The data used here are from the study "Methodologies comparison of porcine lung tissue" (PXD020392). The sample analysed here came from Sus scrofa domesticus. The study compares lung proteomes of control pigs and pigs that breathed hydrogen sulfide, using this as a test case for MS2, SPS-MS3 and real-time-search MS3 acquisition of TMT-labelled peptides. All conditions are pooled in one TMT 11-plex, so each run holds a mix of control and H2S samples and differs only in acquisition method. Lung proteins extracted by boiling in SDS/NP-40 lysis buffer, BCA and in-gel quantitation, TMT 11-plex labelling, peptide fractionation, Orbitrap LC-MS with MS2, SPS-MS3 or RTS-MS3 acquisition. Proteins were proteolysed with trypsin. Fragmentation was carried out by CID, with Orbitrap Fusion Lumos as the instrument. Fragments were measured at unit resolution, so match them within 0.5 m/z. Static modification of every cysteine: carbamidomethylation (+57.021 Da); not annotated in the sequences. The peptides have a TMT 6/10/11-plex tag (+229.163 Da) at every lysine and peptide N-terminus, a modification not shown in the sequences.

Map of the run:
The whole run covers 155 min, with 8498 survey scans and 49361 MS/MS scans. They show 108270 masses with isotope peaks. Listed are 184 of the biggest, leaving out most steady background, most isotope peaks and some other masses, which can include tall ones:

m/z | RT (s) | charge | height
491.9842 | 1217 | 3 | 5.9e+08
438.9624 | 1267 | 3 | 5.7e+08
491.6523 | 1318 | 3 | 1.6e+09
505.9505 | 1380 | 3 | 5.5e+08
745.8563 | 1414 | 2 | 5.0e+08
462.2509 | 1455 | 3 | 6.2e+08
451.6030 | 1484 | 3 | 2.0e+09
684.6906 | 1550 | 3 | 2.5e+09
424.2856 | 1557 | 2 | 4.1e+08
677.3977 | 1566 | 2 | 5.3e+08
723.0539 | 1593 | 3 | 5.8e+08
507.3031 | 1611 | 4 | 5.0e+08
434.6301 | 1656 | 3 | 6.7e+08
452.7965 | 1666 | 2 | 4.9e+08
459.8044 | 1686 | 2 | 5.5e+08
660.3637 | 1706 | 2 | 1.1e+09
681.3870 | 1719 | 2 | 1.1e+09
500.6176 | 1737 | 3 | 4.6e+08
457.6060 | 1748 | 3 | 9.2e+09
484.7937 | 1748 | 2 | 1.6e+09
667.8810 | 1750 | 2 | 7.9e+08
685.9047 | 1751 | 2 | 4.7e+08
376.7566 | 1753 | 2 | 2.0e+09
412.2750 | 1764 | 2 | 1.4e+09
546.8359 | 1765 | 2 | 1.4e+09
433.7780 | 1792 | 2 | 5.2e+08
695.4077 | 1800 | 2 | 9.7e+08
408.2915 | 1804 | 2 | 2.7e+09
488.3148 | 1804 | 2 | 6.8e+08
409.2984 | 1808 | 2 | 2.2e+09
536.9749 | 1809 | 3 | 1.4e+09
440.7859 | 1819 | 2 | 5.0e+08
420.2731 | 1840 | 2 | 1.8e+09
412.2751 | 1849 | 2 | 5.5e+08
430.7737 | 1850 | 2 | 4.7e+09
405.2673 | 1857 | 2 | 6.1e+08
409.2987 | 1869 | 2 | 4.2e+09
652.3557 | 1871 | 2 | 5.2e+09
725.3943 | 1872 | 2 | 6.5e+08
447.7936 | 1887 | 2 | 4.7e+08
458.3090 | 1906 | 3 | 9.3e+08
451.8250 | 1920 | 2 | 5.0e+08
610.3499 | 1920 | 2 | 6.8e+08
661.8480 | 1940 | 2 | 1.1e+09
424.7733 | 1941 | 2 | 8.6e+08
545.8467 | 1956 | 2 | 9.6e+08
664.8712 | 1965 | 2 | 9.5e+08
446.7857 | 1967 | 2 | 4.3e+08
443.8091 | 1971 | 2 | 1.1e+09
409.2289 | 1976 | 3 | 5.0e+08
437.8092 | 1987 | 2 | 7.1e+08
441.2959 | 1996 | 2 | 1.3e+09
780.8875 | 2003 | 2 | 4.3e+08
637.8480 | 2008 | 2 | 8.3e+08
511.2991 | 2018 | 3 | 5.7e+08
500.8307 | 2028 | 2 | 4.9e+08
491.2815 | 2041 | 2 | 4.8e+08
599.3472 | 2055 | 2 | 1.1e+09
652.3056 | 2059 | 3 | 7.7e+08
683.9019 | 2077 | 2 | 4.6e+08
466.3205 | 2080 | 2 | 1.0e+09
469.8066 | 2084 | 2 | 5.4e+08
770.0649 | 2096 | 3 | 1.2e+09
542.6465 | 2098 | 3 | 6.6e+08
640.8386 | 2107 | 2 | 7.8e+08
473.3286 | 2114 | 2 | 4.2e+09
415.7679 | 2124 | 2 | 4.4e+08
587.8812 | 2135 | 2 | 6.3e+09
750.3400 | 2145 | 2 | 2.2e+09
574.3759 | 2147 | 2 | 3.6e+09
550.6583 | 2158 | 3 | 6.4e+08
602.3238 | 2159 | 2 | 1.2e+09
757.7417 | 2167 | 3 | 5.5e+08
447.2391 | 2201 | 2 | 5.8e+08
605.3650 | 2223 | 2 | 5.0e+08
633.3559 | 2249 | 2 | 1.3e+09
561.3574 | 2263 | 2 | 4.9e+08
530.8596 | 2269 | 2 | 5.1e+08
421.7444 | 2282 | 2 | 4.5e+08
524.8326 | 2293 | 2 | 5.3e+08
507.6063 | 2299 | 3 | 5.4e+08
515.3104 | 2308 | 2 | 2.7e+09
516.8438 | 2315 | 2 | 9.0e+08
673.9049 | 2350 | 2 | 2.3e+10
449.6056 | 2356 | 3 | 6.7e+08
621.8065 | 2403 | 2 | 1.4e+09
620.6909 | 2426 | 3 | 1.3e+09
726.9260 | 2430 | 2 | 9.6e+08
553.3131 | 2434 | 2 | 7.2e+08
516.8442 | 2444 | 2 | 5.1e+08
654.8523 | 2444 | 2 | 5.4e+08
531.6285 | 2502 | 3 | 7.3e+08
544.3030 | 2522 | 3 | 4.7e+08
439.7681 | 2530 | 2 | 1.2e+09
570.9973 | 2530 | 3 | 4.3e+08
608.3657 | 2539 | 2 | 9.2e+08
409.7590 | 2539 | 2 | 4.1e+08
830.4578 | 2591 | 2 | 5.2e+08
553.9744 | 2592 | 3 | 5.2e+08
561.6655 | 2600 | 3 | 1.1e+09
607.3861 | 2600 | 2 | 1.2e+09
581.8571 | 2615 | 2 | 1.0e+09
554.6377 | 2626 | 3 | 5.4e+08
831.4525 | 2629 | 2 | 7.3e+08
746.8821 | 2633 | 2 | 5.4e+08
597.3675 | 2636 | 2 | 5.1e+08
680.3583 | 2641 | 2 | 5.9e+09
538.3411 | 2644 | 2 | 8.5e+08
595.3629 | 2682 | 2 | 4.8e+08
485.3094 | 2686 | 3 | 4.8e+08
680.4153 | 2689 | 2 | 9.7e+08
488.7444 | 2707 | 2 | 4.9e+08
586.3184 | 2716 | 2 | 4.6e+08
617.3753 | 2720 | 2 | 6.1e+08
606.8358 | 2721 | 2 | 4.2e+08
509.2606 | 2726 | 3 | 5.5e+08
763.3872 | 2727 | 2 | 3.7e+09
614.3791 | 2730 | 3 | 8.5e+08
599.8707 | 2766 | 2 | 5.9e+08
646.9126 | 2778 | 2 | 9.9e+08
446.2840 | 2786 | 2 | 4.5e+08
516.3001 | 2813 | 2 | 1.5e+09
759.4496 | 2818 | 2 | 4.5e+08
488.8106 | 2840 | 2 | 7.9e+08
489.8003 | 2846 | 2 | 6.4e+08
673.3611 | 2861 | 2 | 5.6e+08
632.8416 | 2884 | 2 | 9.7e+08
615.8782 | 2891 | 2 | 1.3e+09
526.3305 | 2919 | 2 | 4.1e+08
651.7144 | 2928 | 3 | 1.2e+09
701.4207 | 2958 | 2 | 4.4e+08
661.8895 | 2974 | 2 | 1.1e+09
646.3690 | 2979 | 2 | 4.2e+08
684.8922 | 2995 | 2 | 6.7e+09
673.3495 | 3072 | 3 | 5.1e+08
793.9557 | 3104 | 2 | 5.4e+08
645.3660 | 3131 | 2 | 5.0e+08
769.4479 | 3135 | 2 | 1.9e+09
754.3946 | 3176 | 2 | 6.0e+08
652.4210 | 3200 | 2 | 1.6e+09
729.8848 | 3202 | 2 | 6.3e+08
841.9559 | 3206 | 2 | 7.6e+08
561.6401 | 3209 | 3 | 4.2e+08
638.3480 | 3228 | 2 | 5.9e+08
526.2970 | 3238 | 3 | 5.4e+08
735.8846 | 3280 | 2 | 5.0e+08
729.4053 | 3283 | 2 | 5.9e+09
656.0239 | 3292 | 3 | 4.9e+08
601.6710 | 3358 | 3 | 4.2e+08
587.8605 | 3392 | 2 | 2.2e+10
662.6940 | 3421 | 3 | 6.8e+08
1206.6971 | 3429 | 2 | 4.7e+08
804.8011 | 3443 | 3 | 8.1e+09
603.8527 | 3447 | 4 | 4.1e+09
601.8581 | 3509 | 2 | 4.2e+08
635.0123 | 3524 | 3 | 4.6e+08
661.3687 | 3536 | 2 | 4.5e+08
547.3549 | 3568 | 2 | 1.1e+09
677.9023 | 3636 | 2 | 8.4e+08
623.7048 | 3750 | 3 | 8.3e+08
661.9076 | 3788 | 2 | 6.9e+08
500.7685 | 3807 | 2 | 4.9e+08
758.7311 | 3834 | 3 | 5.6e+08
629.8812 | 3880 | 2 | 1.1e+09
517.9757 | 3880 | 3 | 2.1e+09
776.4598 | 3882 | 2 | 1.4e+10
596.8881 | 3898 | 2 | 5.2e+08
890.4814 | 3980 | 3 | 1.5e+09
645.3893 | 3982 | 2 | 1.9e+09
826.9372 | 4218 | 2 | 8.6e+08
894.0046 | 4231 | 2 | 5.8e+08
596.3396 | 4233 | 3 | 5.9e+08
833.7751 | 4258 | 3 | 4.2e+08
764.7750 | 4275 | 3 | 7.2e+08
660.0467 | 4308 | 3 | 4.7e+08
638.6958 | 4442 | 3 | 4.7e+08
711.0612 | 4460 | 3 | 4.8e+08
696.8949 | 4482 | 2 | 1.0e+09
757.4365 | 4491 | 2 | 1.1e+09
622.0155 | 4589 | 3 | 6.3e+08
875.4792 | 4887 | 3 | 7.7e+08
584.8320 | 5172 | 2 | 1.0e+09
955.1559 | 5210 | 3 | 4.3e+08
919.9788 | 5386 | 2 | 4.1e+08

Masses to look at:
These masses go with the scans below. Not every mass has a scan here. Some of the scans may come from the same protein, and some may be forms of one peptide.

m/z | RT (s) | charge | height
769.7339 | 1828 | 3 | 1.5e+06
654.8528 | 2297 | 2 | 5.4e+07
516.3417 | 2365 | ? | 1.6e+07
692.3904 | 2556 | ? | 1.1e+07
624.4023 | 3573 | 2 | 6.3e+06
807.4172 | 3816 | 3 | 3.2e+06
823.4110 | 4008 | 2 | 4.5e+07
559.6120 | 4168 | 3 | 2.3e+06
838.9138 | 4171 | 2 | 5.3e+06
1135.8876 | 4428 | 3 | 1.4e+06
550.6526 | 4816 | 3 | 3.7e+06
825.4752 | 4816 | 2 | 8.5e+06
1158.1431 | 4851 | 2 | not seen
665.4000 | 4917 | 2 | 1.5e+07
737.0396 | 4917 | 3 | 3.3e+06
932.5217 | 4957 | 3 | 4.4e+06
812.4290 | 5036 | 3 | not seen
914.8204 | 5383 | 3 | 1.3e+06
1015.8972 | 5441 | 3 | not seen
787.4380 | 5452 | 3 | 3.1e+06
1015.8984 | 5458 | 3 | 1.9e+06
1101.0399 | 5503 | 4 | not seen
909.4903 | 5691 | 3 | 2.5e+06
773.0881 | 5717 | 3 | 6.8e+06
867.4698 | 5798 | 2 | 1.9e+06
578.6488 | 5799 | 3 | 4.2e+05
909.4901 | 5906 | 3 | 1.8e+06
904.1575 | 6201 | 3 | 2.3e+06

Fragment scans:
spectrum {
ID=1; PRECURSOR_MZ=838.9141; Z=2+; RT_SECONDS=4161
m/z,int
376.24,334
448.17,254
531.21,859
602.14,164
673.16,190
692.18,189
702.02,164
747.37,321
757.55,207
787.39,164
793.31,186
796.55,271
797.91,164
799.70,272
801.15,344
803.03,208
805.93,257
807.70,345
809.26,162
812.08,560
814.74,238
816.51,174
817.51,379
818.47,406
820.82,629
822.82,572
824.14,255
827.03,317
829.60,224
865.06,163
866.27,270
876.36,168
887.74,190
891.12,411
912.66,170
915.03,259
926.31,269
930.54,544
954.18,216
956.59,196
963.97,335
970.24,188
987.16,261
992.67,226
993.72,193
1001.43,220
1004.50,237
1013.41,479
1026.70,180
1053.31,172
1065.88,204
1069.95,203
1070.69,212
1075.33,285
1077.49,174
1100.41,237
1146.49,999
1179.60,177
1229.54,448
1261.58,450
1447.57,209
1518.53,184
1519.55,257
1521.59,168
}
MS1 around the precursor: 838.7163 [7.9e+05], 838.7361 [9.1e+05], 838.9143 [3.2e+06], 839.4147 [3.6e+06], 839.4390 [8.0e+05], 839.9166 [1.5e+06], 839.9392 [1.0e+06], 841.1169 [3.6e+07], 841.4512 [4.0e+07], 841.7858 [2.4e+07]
Sequence: WDAAQEAVESWR
Posterior probability: 99%
Source protein: Nesprin-2 (SYNE2, A0A8D1RU35)
Annotation:
y3 448.17
b2 531.21
b3 602.14
b4 673.16
y6 747.37
b5 801.15
y7 876.36
b6 930.54
b7 1001.43
y8 1004.50
y9 1075.33
b8 1100.41
y10 1146.49
b9 1229.54
y11 1261.58

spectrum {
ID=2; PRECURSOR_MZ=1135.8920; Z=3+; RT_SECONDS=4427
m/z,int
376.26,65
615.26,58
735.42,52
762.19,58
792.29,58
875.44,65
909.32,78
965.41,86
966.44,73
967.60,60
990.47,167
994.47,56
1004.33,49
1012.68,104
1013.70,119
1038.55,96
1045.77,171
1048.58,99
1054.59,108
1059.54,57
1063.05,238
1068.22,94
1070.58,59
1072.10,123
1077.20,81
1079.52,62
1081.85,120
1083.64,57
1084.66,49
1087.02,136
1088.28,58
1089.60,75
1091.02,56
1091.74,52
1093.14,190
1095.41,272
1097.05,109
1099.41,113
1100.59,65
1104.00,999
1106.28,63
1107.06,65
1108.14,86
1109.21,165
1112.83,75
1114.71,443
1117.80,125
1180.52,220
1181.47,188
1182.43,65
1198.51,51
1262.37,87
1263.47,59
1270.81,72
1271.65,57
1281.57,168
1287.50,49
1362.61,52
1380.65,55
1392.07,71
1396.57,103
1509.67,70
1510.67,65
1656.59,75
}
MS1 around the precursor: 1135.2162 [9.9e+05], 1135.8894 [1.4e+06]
Sequence: ASALLFSSDEEDQWNTTVSQTNSATDK with an M+2 precursor
Posterior probability: 85%
Source protein: WASH complex subunit 2A (LOC100522401, A0A4X1VE07)
Annotation:
y1 376.26
y7 965.41
b16++ 1012.68
b17++ 1063.05
b18-H2O++ 1104.00
b18++ 1112.83
y9 1180.52
y9 13C 1181.47
b21++ 1270.81
y11 1380.65

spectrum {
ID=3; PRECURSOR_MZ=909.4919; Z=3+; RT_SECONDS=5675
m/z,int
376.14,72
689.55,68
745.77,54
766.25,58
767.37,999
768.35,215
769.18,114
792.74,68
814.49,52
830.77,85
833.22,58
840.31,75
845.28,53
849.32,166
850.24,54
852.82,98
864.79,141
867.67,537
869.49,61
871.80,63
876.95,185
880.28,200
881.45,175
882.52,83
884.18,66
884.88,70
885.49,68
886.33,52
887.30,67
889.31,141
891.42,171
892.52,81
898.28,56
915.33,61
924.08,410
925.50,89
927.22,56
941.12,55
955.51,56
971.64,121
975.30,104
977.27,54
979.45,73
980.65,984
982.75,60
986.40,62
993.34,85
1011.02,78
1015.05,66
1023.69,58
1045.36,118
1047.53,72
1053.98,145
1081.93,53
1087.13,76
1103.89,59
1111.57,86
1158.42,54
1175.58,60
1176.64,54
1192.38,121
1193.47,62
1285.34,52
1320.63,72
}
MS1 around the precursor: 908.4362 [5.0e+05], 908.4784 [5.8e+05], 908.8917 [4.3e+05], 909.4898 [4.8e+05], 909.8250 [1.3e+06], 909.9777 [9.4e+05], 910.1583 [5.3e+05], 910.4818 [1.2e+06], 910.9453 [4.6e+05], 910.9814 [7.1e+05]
Sequence: ETEIM[+15.9949]PVFQGLNELIPMYK
Posterior probability: 99%
Source protein: Endoplasmic reticulum aminopeptidase 1 (A0A8D0ZA67)
Annotation:
y1 376.14
b11++ 745.77
y4 767.37
y4 13C 768.35
b5 849.32
b5 13C 850.24
b13++ 867.67
y5 880.28
y13++ 891.42
b14++ 924.08
b15-H2O++ 971.64
y6-H2O 975.30
b15++ 980.65
y6 993.34
b7 1045.36
b8 1192.38
b8 13C 1193.47
b9 1320.63

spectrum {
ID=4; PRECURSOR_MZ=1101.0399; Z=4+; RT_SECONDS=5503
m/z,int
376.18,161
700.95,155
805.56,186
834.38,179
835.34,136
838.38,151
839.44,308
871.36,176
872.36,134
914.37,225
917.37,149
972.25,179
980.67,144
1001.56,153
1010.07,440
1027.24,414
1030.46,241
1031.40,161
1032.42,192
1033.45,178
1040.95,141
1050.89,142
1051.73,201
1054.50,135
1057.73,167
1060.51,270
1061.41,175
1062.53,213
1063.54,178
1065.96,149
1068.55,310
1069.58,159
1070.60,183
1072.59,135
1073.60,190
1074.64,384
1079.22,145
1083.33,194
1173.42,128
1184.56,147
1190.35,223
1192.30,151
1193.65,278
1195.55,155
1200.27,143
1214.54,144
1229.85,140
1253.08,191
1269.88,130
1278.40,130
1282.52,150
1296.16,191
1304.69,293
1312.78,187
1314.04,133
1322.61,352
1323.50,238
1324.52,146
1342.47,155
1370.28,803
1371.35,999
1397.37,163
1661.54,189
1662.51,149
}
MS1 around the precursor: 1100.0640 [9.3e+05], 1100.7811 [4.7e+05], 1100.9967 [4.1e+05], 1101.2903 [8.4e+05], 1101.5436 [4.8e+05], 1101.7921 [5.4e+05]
Sequence: FEIINAIYEPTEEECEWKPDEEDEISEELK
Posterior probability: 90%
Source protein: Nucleosome assembly protein 1 like 1 (NAP1L1, F1SGD7)
Annotation:
y1 376.18
y5 834.38
b6 917.37
y13++ 1010.07
y21+++ 1027.24
b7 1030.46
b7 13C 1031.40
y8-H2O 1173.42
b17++ 1192.30
b8 1193.65
b9-H2O 1304.69
b9 1322.61
b9 13C 1323.50
y29+++ 1342.47
b18++ 1370.28
y12 1661.54
y12 13C 1662.51

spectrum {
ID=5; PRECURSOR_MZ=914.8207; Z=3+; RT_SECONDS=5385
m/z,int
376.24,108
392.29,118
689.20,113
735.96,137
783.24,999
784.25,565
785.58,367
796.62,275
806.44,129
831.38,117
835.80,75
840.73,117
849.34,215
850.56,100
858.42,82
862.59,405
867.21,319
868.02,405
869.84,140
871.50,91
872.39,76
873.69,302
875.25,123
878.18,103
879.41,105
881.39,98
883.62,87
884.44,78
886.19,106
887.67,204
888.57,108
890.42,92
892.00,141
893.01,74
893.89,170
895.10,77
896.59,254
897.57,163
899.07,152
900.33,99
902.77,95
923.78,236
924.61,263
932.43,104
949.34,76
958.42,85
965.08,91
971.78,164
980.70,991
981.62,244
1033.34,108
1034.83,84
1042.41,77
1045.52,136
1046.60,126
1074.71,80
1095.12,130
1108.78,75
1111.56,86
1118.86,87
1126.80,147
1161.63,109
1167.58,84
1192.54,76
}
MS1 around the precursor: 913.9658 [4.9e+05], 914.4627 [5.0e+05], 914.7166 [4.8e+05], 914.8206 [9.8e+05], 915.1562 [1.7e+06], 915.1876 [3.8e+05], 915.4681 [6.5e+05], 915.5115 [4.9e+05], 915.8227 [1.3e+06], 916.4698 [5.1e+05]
Compared with scan 3, the neutral mass is about 15.99 Da heavier. The peaks in common include scan 3's b7, b13++, b15++ and y1. Shifted by that mass, divided by the ion's charge: scan 3's y4 to 783.24, y5 to 896.59, y13++ to 899.07.
Sequence: ETEIM[+15.9949]PVFQGLNELIPM[+15.9949]YK
Posterior probability: 90%
Source protein: Endoplasmic reticulum aminopeptidase 1 (A0A8D0ZA67)
Annotation:
y1 376.24
y4++ 392.29
y4 783.24
y4 13C 784.25
b5-H2O 831.38
b5 or y12++ 849.34
b13++ 867.21
y5-NH3 879.41
y5 896.59
y5 13C 897.57
y13++ 899.07
b15++ 980.70
b7 1045.52

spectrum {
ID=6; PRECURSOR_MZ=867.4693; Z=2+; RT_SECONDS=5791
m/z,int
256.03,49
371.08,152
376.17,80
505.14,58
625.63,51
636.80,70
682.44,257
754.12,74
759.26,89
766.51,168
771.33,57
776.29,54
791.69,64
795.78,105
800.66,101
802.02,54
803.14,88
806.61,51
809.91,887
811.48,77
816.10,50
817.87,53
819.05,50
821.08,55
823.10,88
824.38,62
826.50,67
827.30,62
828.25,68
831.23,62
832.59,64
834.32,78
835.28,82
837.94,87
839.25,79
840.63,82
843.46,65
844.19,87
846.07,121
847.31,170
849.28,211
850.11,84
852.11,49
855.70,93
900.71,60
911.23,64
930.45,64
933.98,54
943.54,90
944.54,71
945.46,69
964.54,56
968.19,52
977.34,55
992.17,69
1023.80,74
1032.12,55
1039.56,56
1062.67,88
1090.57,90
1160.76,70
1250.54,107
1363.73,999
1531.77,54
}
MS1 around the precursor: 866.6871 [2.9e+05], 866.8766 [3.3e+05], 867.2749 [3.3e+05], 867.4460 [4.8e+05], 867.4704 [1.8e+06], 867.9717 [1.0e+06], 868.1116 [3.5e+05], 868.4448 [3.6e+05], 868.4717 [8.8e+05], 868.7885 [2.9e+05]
Sequence: LITSFGELCLPASP
Posterior probability: 90%
Source protein: Enolase-phosphatase 1 (A0A8D1DG16)
Annotation:
y3-H2O 256.03
y4 371.08
y9 943.54
b7 977.34
a8 1062.67
y10 or b8 1090.57
b9 1250.54
b10 1363.73
b12 1531.77

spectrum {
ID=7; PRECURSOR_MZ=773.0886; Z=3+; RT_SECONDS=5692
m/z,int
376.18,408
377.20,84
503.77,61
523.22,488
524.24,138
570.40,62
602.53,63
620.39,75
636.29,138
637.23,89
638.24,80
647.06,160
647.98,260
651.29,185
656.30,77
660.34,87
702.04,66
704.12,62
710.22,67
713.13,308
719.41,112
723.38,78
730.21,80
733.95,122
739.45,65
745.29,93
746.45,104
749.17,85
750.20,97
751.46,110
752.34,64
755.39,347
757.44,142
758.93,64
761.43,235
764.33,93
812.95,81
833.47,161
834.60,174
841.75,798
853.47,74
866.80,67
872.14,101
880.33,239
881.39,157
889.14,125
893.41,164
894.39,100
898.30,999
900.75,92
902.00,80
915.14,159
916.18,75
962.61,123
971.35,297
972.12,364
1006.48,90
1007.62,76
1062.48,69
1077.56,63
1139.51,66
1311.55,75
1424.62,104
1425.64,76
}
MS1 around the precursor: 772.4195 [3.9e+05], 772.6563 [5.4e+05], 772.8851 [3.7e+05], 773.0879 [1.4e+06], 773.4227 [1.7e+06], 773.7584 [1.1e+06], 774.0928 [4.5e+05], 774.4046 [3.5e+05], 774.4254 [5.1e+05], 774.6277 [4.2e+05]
Sequence: M[+15.9949]AATFIGN[+0.9840]STAIQELFK
Posterior probability: 90%
Source protein: a variant or close relative of Tubulin beta chain (TUBB, Q767L7)
Annotation:
y1 376.18
y6++ 503.77
y2 523.22
y2 13C 524.24
b9++ 570.40
y3 636.29
b11++ 656.30
b12++ 713.13
y11++ 719.41
b14++ 841.75
b6 880.33
b6 13C 881.39
b15-H2O++ 889.14
y5 893.41
y5 13C 894.39
b15++ 898.30
b16-H2O++ or y16-NH3++ 962.61
b16++ or y16++ 971.35
y6 1006.48
y7 1077.56
b9 1139.51
b11 1311.55
b12 1424.62
b12 13C 1425.64

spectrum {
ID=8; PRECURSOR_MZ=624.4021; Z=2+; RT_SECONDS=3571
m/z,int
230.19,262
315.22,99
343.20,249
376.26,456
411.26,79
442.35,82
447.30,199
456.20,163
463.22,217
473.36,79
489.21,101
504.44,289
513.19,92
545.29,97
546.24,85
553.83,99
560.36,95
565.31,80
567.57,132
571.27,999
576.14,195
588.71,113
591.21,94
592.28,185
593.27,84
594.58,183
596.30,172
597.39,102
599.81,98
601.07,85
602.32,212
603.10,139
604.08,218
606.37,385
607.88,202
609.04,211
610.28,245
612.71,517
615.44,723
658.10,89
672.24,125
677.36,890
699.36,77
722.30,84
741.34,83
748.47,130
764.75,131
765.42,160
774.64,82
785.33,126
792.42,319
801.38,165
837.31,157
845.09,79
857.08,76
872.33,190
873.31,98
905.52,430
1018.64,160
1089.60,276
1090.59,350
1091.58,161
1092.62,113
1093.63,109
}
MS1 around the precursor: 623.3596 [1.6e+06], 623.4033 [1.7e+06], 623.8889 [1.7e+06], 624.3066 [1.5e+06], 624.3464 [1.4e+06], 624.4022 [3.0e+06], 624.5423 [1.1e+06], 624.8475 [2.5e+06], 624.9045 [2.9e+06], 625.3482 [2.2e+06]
Sequence: LLDTLSK
Posterior probability: 65%
Alternative assignments: ILDTLSK - 30%
Source protein: Nesprin-2 (SYNE2, A0A8D1RU35)
Annotation for the first candidate:
a1 315.22
b1 343.20
y1 376.26
b2 456.20
y2 463.22
b3 571.27
p-H2O++ 615.44
y4 677.36
b5 785.33
y5 792.42
y6 905.52

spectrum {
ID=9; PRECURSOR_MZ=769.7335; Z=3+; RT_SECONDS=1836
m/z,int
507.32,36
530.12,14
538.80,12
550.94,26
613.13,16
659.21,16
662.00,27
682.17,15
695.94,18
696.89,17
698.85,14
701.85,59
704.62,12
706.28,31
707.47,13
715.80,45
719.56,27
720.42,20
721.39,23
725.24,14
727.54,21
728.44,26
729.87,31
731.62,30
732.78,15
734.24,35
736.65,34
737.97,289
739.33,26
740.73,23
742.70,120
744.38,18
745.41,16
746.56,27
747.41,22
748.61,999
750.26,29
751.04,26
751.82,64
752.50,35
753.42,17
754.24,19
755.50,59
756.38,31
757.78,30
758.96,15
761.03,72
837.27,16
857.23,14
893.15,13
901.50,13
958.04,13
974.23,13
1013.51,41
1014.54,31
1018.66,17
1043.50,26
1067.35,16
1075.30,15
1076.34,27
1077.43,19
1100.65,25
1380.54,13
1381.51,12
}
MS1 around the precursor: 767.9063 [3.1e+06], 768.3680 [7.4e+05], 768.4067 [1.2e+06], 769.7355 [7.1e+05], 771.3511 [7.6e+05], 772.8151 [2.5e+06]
Sequence: M[+15.9949]EEEQTTLSPGETKPR
Posterior probability: 90%
Source protein: WASH complex subunit 2A (LOC100522401, A0A4X1VE07)
Annotation:
y7++ 507.32
y8++ 550.94
b11-H2O++ 715.80
y7 1013.51
y7 13C 1014.54
y8 1100.65

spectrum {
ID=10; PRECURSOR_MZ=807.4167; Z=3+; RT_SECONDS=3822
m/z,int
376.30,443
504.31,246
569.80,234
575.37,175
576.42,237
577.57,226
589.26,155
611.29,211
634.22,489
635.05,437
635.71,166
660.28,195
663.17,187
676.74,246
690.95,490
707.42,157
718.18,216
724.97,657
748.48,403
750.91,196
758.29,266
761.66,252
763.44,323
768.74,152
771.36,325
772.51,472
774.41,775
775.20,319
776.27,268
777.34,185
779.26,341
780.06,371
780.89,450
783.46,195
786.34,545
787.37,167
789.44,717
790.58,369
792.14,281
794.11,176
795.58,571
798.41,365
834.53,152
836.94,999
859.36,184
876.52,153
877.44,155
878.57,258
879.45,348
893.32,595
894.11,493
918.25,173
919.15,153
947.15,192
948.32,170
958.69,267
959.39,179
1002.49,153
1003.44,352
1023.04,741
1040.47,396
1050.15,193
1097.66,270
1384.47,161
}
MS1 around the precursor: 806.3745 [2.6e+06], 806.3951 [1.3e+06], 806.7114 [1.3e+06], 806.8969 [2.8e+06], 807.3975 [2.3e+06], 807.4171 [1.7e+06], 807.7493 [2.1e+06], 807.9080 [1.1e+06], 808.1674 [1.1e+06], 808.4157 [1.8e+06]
Sequence: MAQPAHASDEIYEIMQK
Posterior probability: 99%
Source protein: Platelet-derived growth factor receptor beta (PDGFRB, F1RL75)
Annotation:
y1 376.30
y2 504.31
b9++ 569.80
b10++ 634.22
b11++ 690.95
y4 748.48
b12-H2O++ 763.44
b12++ 772.51
b13++ 836.94
y5-H2O 859.36
y5 877.44
b14++ 893.32
b15++ 958.69
b16++ 1023.04
y6 1040.47

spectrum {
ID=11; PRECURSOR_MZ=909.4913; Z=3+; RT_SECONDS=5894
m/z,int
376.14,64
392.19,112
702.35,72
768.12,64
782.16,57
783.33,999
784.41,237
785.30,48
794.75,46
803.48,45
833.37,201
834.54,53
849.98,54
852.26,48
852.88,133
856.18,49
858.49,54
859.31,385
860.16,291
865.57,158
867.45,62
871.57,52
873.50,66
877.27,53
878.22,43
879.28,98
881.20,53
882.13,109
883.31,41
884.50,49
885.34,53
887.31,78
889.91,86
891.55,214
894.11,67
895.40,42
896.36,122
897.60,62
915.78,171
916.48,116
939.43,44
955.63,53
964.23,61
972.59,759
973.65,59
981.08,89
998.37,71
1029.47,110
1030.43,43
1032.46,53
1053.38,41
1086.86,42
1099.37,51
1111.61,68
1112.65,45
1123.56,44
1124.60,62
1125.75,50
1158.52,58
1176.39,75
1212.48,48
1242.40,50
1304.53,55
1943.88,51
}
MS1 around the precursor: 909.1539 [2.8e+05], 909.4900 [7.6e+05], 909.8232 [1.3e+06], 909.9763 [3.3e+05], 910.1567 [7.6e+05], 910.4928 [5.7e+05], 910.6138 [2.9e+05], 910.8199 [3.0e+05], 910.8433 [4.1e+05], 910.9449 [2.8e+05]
Compared with scan 5, the neutral mass is about 15.99 Da lighter. Recurring here: scan 5's y1, y4, y4++ and y5. Shifted by that mass, divided by the ion's charge: scan 5's b7 to 1029.47, b13++ to 859.31, b15++ to 972.59.
Sequence: ETEIMPVFQGLNELIPM[+15.9949]YK
Posterior probability: 90%
Source protein: Endoplasmic reticulum aminopeptidase 1 (A0A8D0ZA67)
Annotation:
y1 376.14
y4++ 392.19
b4 702.35
y4 783.33
y4 13C 784.41
b12++ 794.75
b5 833.37
b5 13C 834.54
b13++ 859.31
y13-H2O++ 889.91
y5 896.36
b14++ 915.78
b15++ 972.59
b7 1029.47
b7 13C 1030.43
b8-H2O 1158.52
b9 1304.53
b15 1943.88

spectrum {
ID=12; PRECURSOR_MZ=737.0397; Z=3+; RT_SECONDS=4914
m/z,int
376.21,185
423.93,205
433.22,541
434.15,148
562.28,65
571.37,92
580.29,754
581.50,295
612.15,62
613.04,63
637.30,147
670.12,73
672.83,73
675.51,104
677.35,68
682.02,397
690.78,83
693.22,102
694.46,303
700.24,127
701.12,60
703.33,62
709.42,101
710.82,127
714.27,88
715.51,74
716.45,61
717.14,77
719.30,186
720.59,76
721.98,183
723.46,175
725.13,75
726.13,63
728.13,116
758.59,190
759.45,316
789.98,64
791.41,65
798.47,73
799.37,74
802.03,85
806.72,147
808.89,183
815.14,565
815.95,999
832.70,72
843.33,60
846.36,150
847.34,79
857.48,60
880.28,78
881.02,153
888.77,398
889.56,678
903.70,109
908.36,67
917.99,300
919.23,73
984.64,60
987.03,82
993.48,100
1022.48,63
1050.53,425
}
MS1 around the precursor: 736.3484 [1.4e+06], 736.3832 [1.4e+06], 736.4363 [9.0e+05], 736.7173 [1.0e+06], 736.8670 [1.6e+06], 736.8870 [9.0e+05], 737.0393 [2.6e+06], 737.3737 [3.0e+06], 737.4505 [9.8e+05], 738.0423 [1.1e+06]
Sequence: ESYLSDSDFQDIFGK
Posterior probability: 99%
Source protein: HP domain-containing protein (A0A8D0MY01)
Annotation:
y1 376.21
y2 433.22
y2 13C 434.15
y3-H2O 562.28
y3 580.29
b9++ 637.30
b12++ 815.14
b13++ 888.77
b14-H2O++ 908.36

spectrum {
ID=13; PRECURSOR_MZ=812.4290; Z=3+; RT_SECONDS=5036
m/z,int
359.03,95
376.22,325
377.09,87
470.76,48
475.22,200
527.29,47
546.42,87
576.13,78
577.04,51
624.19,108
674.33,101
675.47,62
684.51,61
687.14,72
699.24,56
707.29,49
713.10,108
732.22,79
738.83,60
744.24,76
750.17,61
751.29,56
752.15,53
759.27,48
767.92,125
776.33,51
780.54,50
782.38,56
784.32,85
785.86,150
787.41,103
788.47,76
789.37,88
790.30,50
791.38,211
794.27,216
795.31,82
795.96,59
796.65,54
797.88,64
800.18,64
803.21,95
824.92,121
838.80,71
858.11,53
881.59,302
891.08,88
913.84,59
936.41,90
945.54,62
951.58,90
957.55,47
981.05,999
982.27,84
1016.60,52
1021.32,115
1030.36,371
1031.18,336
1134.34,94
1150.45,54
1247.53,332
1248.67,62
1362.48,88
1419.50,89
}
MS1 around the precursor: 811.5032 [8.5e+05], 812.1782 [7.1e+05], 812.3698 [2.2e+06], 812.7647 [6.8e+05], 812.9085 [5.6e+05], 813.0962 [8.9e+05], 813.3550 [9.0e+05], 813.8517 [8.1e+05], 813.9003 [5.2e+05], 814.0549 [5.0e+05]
Sequence: YEEVSVSGYEEFIQAVK
Posterior probability: 99%
Source protein: Thioredoxin domain-containing protein 17 (A0A8D1ET61)
Annotation:
y1 376.22
y1 13C 377.09
y2 475.22
y3 546.42
y4 674.33
y10++ 707.29
b4-H2O 732.22
y5 787.41
y12-NH3++ or y12-H2O++ 791.38
b12++ 824.92
b13++ 881.59
b6 936.41
b14++ 945.54
y15++ 957.55
b15++ 981.05
b16++ 1030.36

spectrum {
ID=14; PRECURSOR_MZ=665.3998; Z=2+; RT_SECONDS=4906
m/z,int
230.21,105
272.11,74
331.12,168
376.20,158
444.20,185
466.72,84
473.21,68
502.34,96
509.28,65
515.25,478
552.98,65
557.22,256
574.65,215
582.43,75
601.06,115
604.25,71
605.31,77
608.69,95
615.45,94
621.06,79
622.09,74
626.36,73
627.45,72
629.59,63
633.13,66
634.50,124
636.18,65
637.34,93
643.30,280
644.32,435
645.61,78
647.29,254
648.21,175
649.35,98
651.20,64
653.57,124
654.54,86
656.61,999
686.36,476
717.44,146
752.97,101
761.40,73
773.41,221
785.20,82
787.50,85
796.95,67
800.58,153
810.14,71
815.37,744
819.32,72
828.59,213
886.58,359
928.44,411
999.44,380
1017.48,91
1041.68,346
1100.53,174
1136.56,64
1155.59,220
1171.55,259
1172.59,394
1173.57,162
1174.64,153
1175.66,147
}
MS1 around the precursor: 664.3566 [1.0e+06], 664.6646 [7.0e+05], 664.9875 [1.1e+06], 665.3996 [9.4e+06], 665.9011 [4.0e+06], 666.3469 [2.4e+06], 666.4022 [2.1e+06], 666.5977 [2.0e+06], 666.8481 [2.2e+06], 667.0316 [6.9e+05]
Sequence: TLLEELLNR
Posterior probability: 99%
Source protein: Exocyst complex component 2 (EXOC2, A0A8D1NEP3)
Annotation:
y2-NH3 272.11
b1 331.12
b2 444.20
y4 515.25
b3 557.22
y5-H2O 626.36
y5 644.32
p-H2O++ 656.61
b4 686.36
y6 773.41
b5 815.37
y7 886.58
b6 928.44
y8 999.44
b7 1041.68
b8 1155.59

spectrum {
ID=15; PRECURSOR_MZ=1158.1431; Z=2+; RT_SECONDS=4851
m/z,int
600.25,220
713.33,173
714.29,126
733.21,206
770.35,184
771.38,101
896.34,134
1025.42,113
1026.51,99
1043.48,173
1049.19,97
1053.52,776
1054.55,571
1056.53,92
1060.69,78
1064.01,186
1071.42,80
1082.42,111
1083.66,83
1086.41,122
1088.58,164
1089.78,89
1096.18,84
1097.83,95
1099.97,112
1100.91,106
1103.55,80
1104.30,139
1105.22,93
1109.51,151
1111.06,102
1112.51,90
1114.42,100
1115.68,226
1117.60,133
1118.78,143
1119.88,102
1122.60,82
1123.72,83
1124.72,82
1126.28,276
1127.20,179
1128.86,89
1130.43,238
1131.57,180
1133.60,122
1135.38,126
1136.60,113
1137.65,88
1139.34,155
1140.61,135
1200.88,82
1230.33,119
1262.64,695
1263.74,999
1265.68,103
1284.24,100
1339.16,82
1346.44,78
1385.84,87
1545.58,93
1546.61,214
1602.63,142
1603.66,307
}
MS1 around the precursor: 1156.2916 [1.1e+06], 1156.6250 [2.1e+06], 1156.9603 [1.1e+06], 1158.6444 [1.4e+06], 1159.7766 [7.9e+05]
Sequence: LEQLGPGEPPPVLLLQDDR
Posterior probability: 60%
Source protein: Tyrosine-protein kinase (FES, A0A8D0SXD1), if the peptide is right
Annotation:
b3 600.25
b4 713.33
b5 770.35
b5 13C 771.38
a8 1025.42
b8 1053.52
b8 13C 1054.55
b9-NH3 1133.60
y11 1262.64
y15 1602.63

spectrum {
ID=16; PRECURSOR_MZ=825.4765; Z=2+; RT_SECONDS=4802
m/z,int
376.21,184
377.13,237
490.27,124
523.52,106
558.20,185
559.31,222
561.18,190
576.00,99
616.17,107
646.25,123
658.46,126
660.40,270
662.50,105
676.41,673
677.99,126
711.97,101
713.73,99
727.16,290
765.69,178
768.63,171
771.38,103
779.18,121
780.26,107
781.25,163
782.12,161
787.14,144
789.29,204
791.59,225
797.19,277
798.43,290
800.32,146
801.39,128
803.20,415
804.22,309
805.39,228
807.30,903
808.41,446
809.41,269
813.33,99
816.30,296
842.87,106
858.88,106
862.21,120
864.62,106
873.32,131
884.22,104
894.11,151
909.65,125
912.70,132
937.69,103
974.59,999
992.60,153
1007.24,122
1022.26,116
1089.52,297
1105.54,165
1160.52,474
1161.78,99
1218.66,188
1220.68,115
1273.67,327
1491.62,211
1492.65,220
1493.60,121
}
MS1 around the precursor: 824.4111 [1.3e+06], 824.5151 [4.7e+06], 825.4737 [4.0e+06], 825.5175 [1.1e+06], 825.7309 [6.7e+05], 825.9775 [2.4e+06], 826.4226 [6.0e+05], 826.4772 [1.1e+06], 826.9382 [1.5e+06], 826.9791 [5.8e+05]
Sequence: FLADTSQLISAVR
Posterior probability: 99%
Source protein: Nesprin-2 (SYNE2, A0A8D1RU35)
Annotation:
b1 377.13
b2 490.27
b3 561.18
y6 658.46
b4 676.41
p-H2O++ 816.30
b6 864.62
y8 873.32
y9 974.59
b7 992.60
y10 1089.52
b8 1105.54
y11 1160.52
b9 1218.66
y12 1273.67

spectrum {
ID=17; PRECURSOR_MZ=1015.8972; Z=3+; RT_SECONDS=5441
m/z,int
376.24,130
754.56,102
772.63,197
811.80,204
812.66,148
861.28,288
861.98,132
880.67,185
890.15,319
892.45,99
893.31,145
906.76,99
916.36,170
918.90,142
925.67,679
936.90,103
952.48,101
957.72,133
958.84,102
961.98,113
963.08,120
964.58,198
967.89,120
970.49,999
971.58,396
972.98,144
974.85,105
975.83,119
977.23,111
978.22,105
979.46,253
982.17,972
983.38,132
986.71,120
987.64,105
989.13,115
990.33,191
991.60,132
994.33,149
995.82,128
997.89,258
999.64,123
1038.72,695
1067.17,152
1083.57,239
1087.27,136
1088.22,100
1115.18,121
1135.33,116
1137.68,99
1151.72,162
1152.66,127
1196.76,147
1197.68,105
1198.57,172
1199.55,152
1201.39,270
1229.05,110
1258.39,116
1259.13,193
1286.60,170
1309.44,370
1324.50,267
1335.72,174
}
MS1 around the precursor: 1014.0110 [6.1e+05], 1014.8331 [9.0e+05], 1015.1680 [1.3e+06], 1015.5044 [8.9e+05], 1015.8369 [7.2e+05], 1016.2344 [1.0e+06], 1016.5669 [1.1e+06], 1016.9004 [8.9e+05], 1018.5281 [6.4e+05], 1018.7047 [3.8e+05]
Sequence: GLPAPWISFHGDDVGALLPTPDLAK
Posterior probability: 99%
Source protein: IgG receptor FcRn large subunit p51 (FCGRT, A0A4X1VYT4)
Annotation:
y1 376.24
b12++ 754.56
b13++ 811.80
b14++ 861.28
b15++ 890.15
b16++ 925.67
y7-H2O 952.48
b7 964.58
y7 970.49
y7 13C 971.58
b17++ 982.17
y17++ 997.89
b18++ 1038.72
y8 1083.57
b19++ 1087.27
b20++ 1137.68
y9 1196.76
y9 13C 1197.68
b9 1198.57
b9 13C 1199.55
b10 or b24++ 1335.72

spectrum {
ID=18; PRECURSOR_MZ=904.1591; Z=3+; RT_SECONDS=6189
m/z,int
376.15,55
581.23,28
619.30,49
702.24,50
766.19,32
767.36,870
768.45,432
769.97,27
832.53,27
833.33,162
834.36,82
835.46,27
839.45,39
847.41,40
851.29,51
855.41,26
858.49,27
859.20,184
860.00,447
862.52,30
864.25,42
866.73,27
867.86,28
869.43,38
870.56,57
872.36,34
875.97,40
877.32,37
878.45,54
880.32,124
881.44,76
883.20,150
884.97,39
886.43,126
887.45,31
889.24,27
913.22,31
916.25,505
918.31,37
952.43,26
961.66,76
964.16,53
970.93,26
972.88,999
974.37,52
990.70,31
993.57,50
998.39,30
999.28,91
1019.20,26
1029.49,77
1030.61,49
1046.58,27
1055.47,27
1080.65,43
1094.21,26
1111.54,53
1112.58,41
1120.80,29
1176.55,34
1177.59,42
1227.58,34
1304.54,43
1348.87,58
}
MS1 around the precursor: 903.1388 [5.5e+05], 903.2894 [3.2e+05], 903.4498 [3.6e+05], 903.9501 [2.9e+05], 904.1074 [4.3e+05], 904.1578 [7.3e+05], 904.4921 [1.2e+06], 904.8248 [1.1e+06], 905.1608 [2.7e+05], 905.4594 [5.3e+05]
Compared with scan 11, this peptide measures about 16.00 Da lighter. The peaks in common include that scan's b4, b5, b7, b9, b13++, b14++, b15++ and y1. Moved by the same mass: that scan's y4 to 767.36, y5 to 880.32.
Sequence: ETEIMPVFQGLNELIPMYK
Posterior probability: 99%
Source protein: Endoplasmic reticulum aminopeptidase 1 (A0A8D0ZA67)
Annotation:
y1 376.15
b4 702.24
y4 767.36
y4 13C 768.45
b5 833.33
b5 13C 834.36
b13++ 859.20
y5 880.32
y5 13C 881.44
b14++ 916.25
b15++ 972.88
y6 993.57
b7 1029.49
b7 13C 1030.61
b9 1304.54

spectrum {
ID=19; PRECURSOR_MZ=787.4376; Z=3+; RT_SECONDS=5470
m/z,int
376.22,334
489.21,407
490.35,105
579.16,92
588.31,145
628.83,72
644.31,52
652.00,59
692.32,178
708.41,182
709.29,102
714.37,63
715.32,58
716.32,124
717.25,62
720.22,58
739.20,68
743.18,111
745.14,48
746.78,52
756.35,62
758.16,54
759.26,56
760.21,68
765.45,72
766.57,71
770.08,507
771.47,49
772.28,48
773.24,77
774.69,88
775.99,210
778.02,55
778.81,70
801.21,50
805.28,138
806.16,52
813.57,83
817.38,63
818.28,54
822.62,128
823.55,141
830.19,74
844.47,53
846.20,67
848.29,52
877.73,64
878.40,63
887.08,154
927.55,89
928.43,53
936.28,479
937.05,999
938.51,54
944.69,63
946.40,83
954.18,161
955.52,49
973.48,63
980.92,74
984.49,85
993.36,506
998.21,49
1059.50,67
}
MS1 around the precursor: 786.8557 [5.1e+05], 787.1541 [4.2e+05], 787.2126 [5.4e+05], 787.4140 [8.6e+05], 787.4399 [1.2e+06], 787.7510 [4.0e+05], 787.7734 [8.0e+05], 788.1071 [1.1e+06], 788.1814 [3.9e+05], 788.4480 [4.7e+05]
Sequence: WDWTQLDQLQTQVLK
Posterior probability: 99%
Source protein: Nesprin-2 (SYNE2, A0A8D1RU35)
Annotation:
y1 376.22
y2 489.21
y2 13C 490.35
b7-H2O++ or b7-NH3++ 579.16
y3 588.31
b9++ or y10++ 708.41
y4 716.32
y5 817.38
y12++ 822.62
b12++ 887.08
b13-H2O++ or y6-H2O 927.55
b13++ 936.28
b5 946.40
b14++ 993.36
b6 1059.50

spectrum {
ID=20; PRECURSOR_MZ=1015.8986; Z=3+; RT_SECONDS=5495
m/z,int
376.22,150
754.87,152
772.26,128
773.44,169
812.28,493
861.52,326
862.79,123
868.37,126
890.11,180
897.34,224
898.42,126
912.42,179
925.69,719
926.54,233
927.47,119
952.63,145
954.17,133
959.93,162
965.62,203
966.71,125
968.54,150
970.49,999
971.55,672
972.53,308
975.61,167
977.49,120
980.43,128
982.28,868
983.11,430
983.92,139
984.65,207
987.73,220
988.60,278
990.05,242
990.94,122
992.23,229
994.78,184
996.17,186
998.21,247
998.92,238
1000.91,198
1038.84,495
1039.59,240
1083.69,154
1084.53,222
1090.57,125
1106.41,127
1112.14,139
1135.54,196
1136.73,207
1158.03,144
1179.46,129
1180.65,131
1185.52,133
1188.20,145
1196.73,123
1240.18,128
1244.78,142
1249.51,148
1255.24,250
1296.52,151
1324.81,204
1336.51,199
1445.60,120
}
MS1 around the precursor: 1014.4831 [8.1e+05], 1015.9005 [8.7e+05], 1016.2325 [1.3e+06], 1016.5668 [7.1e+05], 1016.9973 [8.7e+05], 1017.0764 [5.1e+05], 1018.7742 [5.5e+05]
Same precursor as scan 17. Recurring here: that scan's b16++, b17++, b18++, y1, y7, y8, y9 and y17++.
Sequence: GLPAPWISFHGDDVGALLPTPDLAK
Posterior probability: 90%
Source protein: IgG receptor FcRn large subunit p51 (FCGRT, A0A4X1VYT4)
Annotation:
y1 376.22
b12++ 754.87
b13++ 812.28
b14++ 861.52
b15++ 890.11
b16++ 925.69
y7-H2O 952.63
y7 970.49
y7 13C 971.55
b17++ 982.28
y17++ 998.21
b18++ 1038.84
y8 1083.69
b9-H2O 1180.65
y9 1196.73
y11 1324.81

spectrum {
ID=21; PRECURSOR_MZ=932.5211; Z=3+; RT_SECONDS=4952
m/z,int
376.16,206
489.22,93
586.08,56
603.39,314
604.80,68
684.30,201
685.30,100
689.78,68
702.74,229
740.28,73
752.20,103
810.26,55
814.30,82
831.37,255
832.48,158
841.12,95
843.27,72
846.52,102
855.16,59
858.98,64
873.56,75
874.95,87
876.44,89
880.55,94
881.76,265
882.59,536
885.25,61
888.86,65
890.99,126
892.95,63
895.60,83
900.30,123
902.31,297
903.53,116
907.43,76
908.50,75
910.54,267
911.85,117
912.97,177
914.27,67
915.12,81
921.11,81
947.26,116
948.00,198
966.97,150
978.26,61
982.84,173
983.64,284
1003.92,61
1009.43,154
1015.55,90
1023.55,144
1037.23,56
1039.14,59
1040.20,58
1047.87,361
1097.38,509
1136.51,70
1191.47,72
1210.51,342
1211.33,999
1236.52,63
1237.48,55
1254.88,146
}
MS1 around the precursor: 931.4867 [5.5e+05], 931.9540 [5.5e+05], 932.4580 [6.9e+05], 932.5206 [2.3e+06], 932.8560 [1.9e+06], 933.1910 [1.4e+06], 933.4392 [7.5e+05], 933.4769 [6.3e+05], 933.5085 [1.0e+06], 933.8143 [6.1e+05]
Sequence: NVQLPEVNINEETALAEVNLK
Posterior probability: 99%
Source protein: Exosome complex component RRP43 (A0A8D0WHM6)
Annotation:
y1 376.16
y2 489.22
y3 603.39
b4 684.30
b4 13C 685.30
b11++ 740.28
y5-NH3 814.30
y5 831.37
y5 13C 832.48
b13-H2O++ 846.52
b14++ 890.99
y6 902.31
b6 910.54
b15++ 948.00
b16++ 982.84
b7 1009.43
y7 1015.55
b17++ 1047.87
b18++ 1097.38
b20++ 1210.51
b9 1236.52
b9 13C 1237.48

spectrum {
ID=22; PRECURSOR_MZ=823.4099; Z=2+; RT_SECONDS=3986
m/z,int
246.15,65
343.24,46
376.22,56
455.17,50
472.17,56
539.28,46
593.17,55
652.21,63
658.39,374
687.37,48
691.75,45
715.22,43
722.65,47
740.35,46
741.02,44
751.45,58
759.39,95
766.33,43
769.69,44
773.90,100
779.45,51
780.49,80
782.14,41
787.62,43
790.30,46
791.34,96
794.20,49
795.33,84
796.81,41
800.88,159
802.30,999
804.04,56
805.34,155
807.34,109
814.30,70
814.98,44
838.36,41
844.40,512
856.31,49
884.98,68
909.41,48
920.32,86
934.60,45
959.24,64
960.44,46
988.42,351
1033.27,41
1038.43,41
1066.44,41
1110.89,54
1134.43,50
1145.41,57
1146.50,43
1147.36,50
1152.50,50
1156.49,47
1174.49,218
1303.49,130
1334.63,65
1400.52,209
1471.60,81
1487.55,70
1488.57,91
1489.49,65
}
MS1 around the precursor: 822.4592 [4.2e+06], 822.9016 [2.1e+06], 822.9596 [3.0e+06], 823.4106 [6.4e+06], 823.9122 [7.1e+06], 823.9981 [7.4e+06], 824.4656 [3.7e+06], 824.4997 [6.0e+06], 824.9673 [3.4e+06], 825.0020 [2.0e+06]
Sequence: LGTWDGEWPEAR
Posterior probability: 99%
Source protein: IgG receptor FcRn large subunit p51 (FCGRT, A0A4X1VYT4)
Annotation:
y2 246.15
b1 343.24
y4-NH3 455.17
y4 472.17
y11++ 652.21
y5 658.39
b4 687.37
b5 802.30
p-H2O++ 814.30
y7 844.40
y8 959.24
b7 988.42
y9 1145.41
b8-H2O 1156.49
b8 1174.49
y11 1303.49
b10 1400.52
b11 1471.60

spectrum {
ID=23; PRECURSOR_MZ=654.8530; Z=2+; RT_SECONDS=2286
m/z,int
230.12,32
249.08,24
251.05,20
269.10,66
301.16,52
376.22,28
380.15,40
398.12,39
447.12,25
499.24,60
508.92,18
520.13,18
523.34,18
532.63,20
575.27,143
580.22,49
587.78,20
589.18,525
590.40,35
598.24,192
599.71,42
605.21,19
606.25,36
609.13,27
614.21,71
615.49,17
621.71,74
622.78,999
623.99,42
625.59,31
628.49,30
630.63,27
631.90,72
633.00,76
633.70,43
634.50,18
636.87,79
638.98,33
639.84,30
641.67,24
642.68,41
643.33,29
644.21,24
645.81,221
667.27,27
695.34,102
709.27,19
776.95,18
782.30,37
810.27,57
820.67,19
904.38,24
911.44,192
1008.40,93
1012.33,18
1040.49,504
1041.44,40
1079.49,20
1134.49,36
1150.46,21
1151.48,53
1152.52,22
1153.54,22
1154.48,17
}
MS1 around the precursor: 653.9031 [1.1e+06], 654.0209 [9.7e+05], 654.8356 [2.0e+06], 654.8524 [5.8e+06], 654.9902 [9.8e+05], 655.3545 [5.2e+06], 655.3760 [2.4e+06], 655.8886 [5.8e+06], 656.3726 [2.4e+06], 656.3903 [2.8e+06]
Sequence: APTPVSEEHL
Posterior probability: 99%
Source protein: Choline/ethanolamine transporter FLVCR2 (A0A8D1UK82)
Annotation:
y2-H2O 251.05
y2 269.10
b1 301.16
b3 499.24
b9++ 589.18
y5 614.21
p-H2O++ 645.81
b5 695.34
b6 782.30
y7 810.27
b7 or y8 911.44
y9 1008.40
b8 1040.49
b8 13C 1041.44

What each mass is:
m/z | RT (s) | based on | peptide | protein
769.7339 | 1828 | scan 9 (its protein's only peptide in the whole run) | M[+15.9949]EEEQTTLSPGETKPR | WASH complex subunit 2A (A0A4X1VE07) (rests on one peptide)
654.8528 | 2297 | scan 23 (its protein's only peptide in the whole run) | APTPVSEEHL | Choline/ethanolamine transporter FLVCR2 (A0A8D1UK82) (rests on one peptide)
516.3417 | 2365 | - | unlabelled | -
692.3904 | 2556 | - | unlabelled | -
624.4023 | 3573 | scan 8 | LLDTLSK (I or L uncertain) | SYNE2
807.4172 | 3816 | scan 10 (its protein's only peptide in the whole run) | MAQPAHASDEIYEIMQK | PDGFRB (rests on one peptide)
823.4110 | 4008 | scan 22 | LGTWDGEWPEAR | FCGRT
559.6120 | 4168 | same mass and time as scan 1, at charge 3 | WDAAQEAVESWR | SYNE2
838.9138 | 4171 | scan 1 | WDAAQEAVESWR | SYNE2
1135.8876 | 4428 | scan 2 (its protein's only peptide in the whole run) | ASALLFSSDEEDQWNTTVSQTNSATDK with an M+2 precursor | WASH complex subunit 2A (A0A4X1VE07) (rests on one peptide)
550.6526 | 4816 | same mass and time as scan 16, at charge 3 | FLADTSQLISAVR | SYNE2
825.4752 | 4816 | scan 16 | FLADTSQLISAVR | SYNE2
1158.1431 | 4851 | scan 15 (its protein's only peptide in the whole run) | LEQLGPGEPPPVLLLQDDR (uncertain) | FES, if the peptide is right (rests on one peptide)
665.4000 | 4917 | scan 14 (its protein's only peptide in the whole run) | TLLEELLNR | EXOC2 (rests on one peptide)
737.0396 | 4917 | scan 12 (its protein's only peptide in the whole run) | ESYLSDSDFQDIFGK | HP domain-containing protein (A0A8D0MY01) (rests on one peptide)
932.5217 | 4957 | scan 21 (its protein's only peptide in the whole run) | NVQLPEVNINEETALAEVNLK | Exosome complex component RRP43 (A0A8D0WHM6) (rests on one peptide)
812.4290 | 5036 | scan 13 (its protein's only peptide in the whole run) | YEEVSVSGYEEFIQAVK | Thioredoxin domain-containing protein 17 (A0A8D1ET61) (rests on one peptide)
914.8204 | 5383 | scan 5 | ETEIM[+15.9949]PVFQGLNELIPM[+15.9949]YK | Endoplasmic reticulum aminopeptidase 1 (A0A8D0ZA67)
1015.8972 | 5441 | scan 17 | GLPAPWISFHGDDVGALLPTPDLAK | FCGRT
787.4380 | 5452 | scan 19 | WDWTQLDQLQTQVLK | SYNE2
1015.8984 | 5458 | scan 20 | GLPAPWISFHGDDVGALLPTPDLAK | FCGRT
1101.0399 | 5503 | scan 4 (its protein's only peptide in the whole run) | FEIINAIYEPTEEECEWKPDEEDEISEELK | NAP1L1 (rests on one peptide)
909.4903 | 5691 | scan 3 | ETEIM[+15.9949]PVFQGLNELIPMYK | Endoplasmic reticulum aminopeptidase 1 (A0A8D0ZA67)
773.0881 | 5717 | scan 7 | M[+15.9949]AATFIGN[+0.9840]STAIQELFK | a variant or close relative of TUBB
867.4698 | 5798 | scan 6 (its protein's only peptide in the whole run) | LITSFGELCLPASP | Enolase-phosphatase 1 (A0A8D1DG16) (rests on one peptide)
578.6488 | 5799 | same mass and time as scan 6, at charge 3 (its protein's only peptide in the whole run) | LITSFGELCLPASP | Enolase-phosphatase 1 (A0A8D1DG16) (rests on one peptide)
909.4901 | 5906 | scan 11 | ETEIMPVFQGLNELIPM[+15.9949]YK | Endoplasmic reticulum aminopeptidase 1 (A0A8D0ZA67)
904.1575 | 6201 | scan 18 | ETEIMPVFQGLNELIPMYK | Endoplasmic reticulum aminopeptidase 1 (A0A8D0ZA67)

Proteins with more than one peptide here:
- Scans 1, 8, 16 and 19: 4 peptides of Nesprin-2 (SYNE2, A0A8D1RU35). These scans cover residues 1408-1414, 3012-3026, 5712-5724 and 6664-6675 of its 6940 residues.
- Scans 2 and 9: 2 peptides of WASH complex subunit 2A (LOC100522401, A0A4X1VE07). These scans cover residues 305-320 and 610-636 of its 1337 residues.
- Scans 17, 20 and 22: 2 peptides of IgG receptor FcRn large subunit p51 (FCGRT, A0A4X1VYT4). These scans cover residues 225-236 and 406-430 of its 434 residues.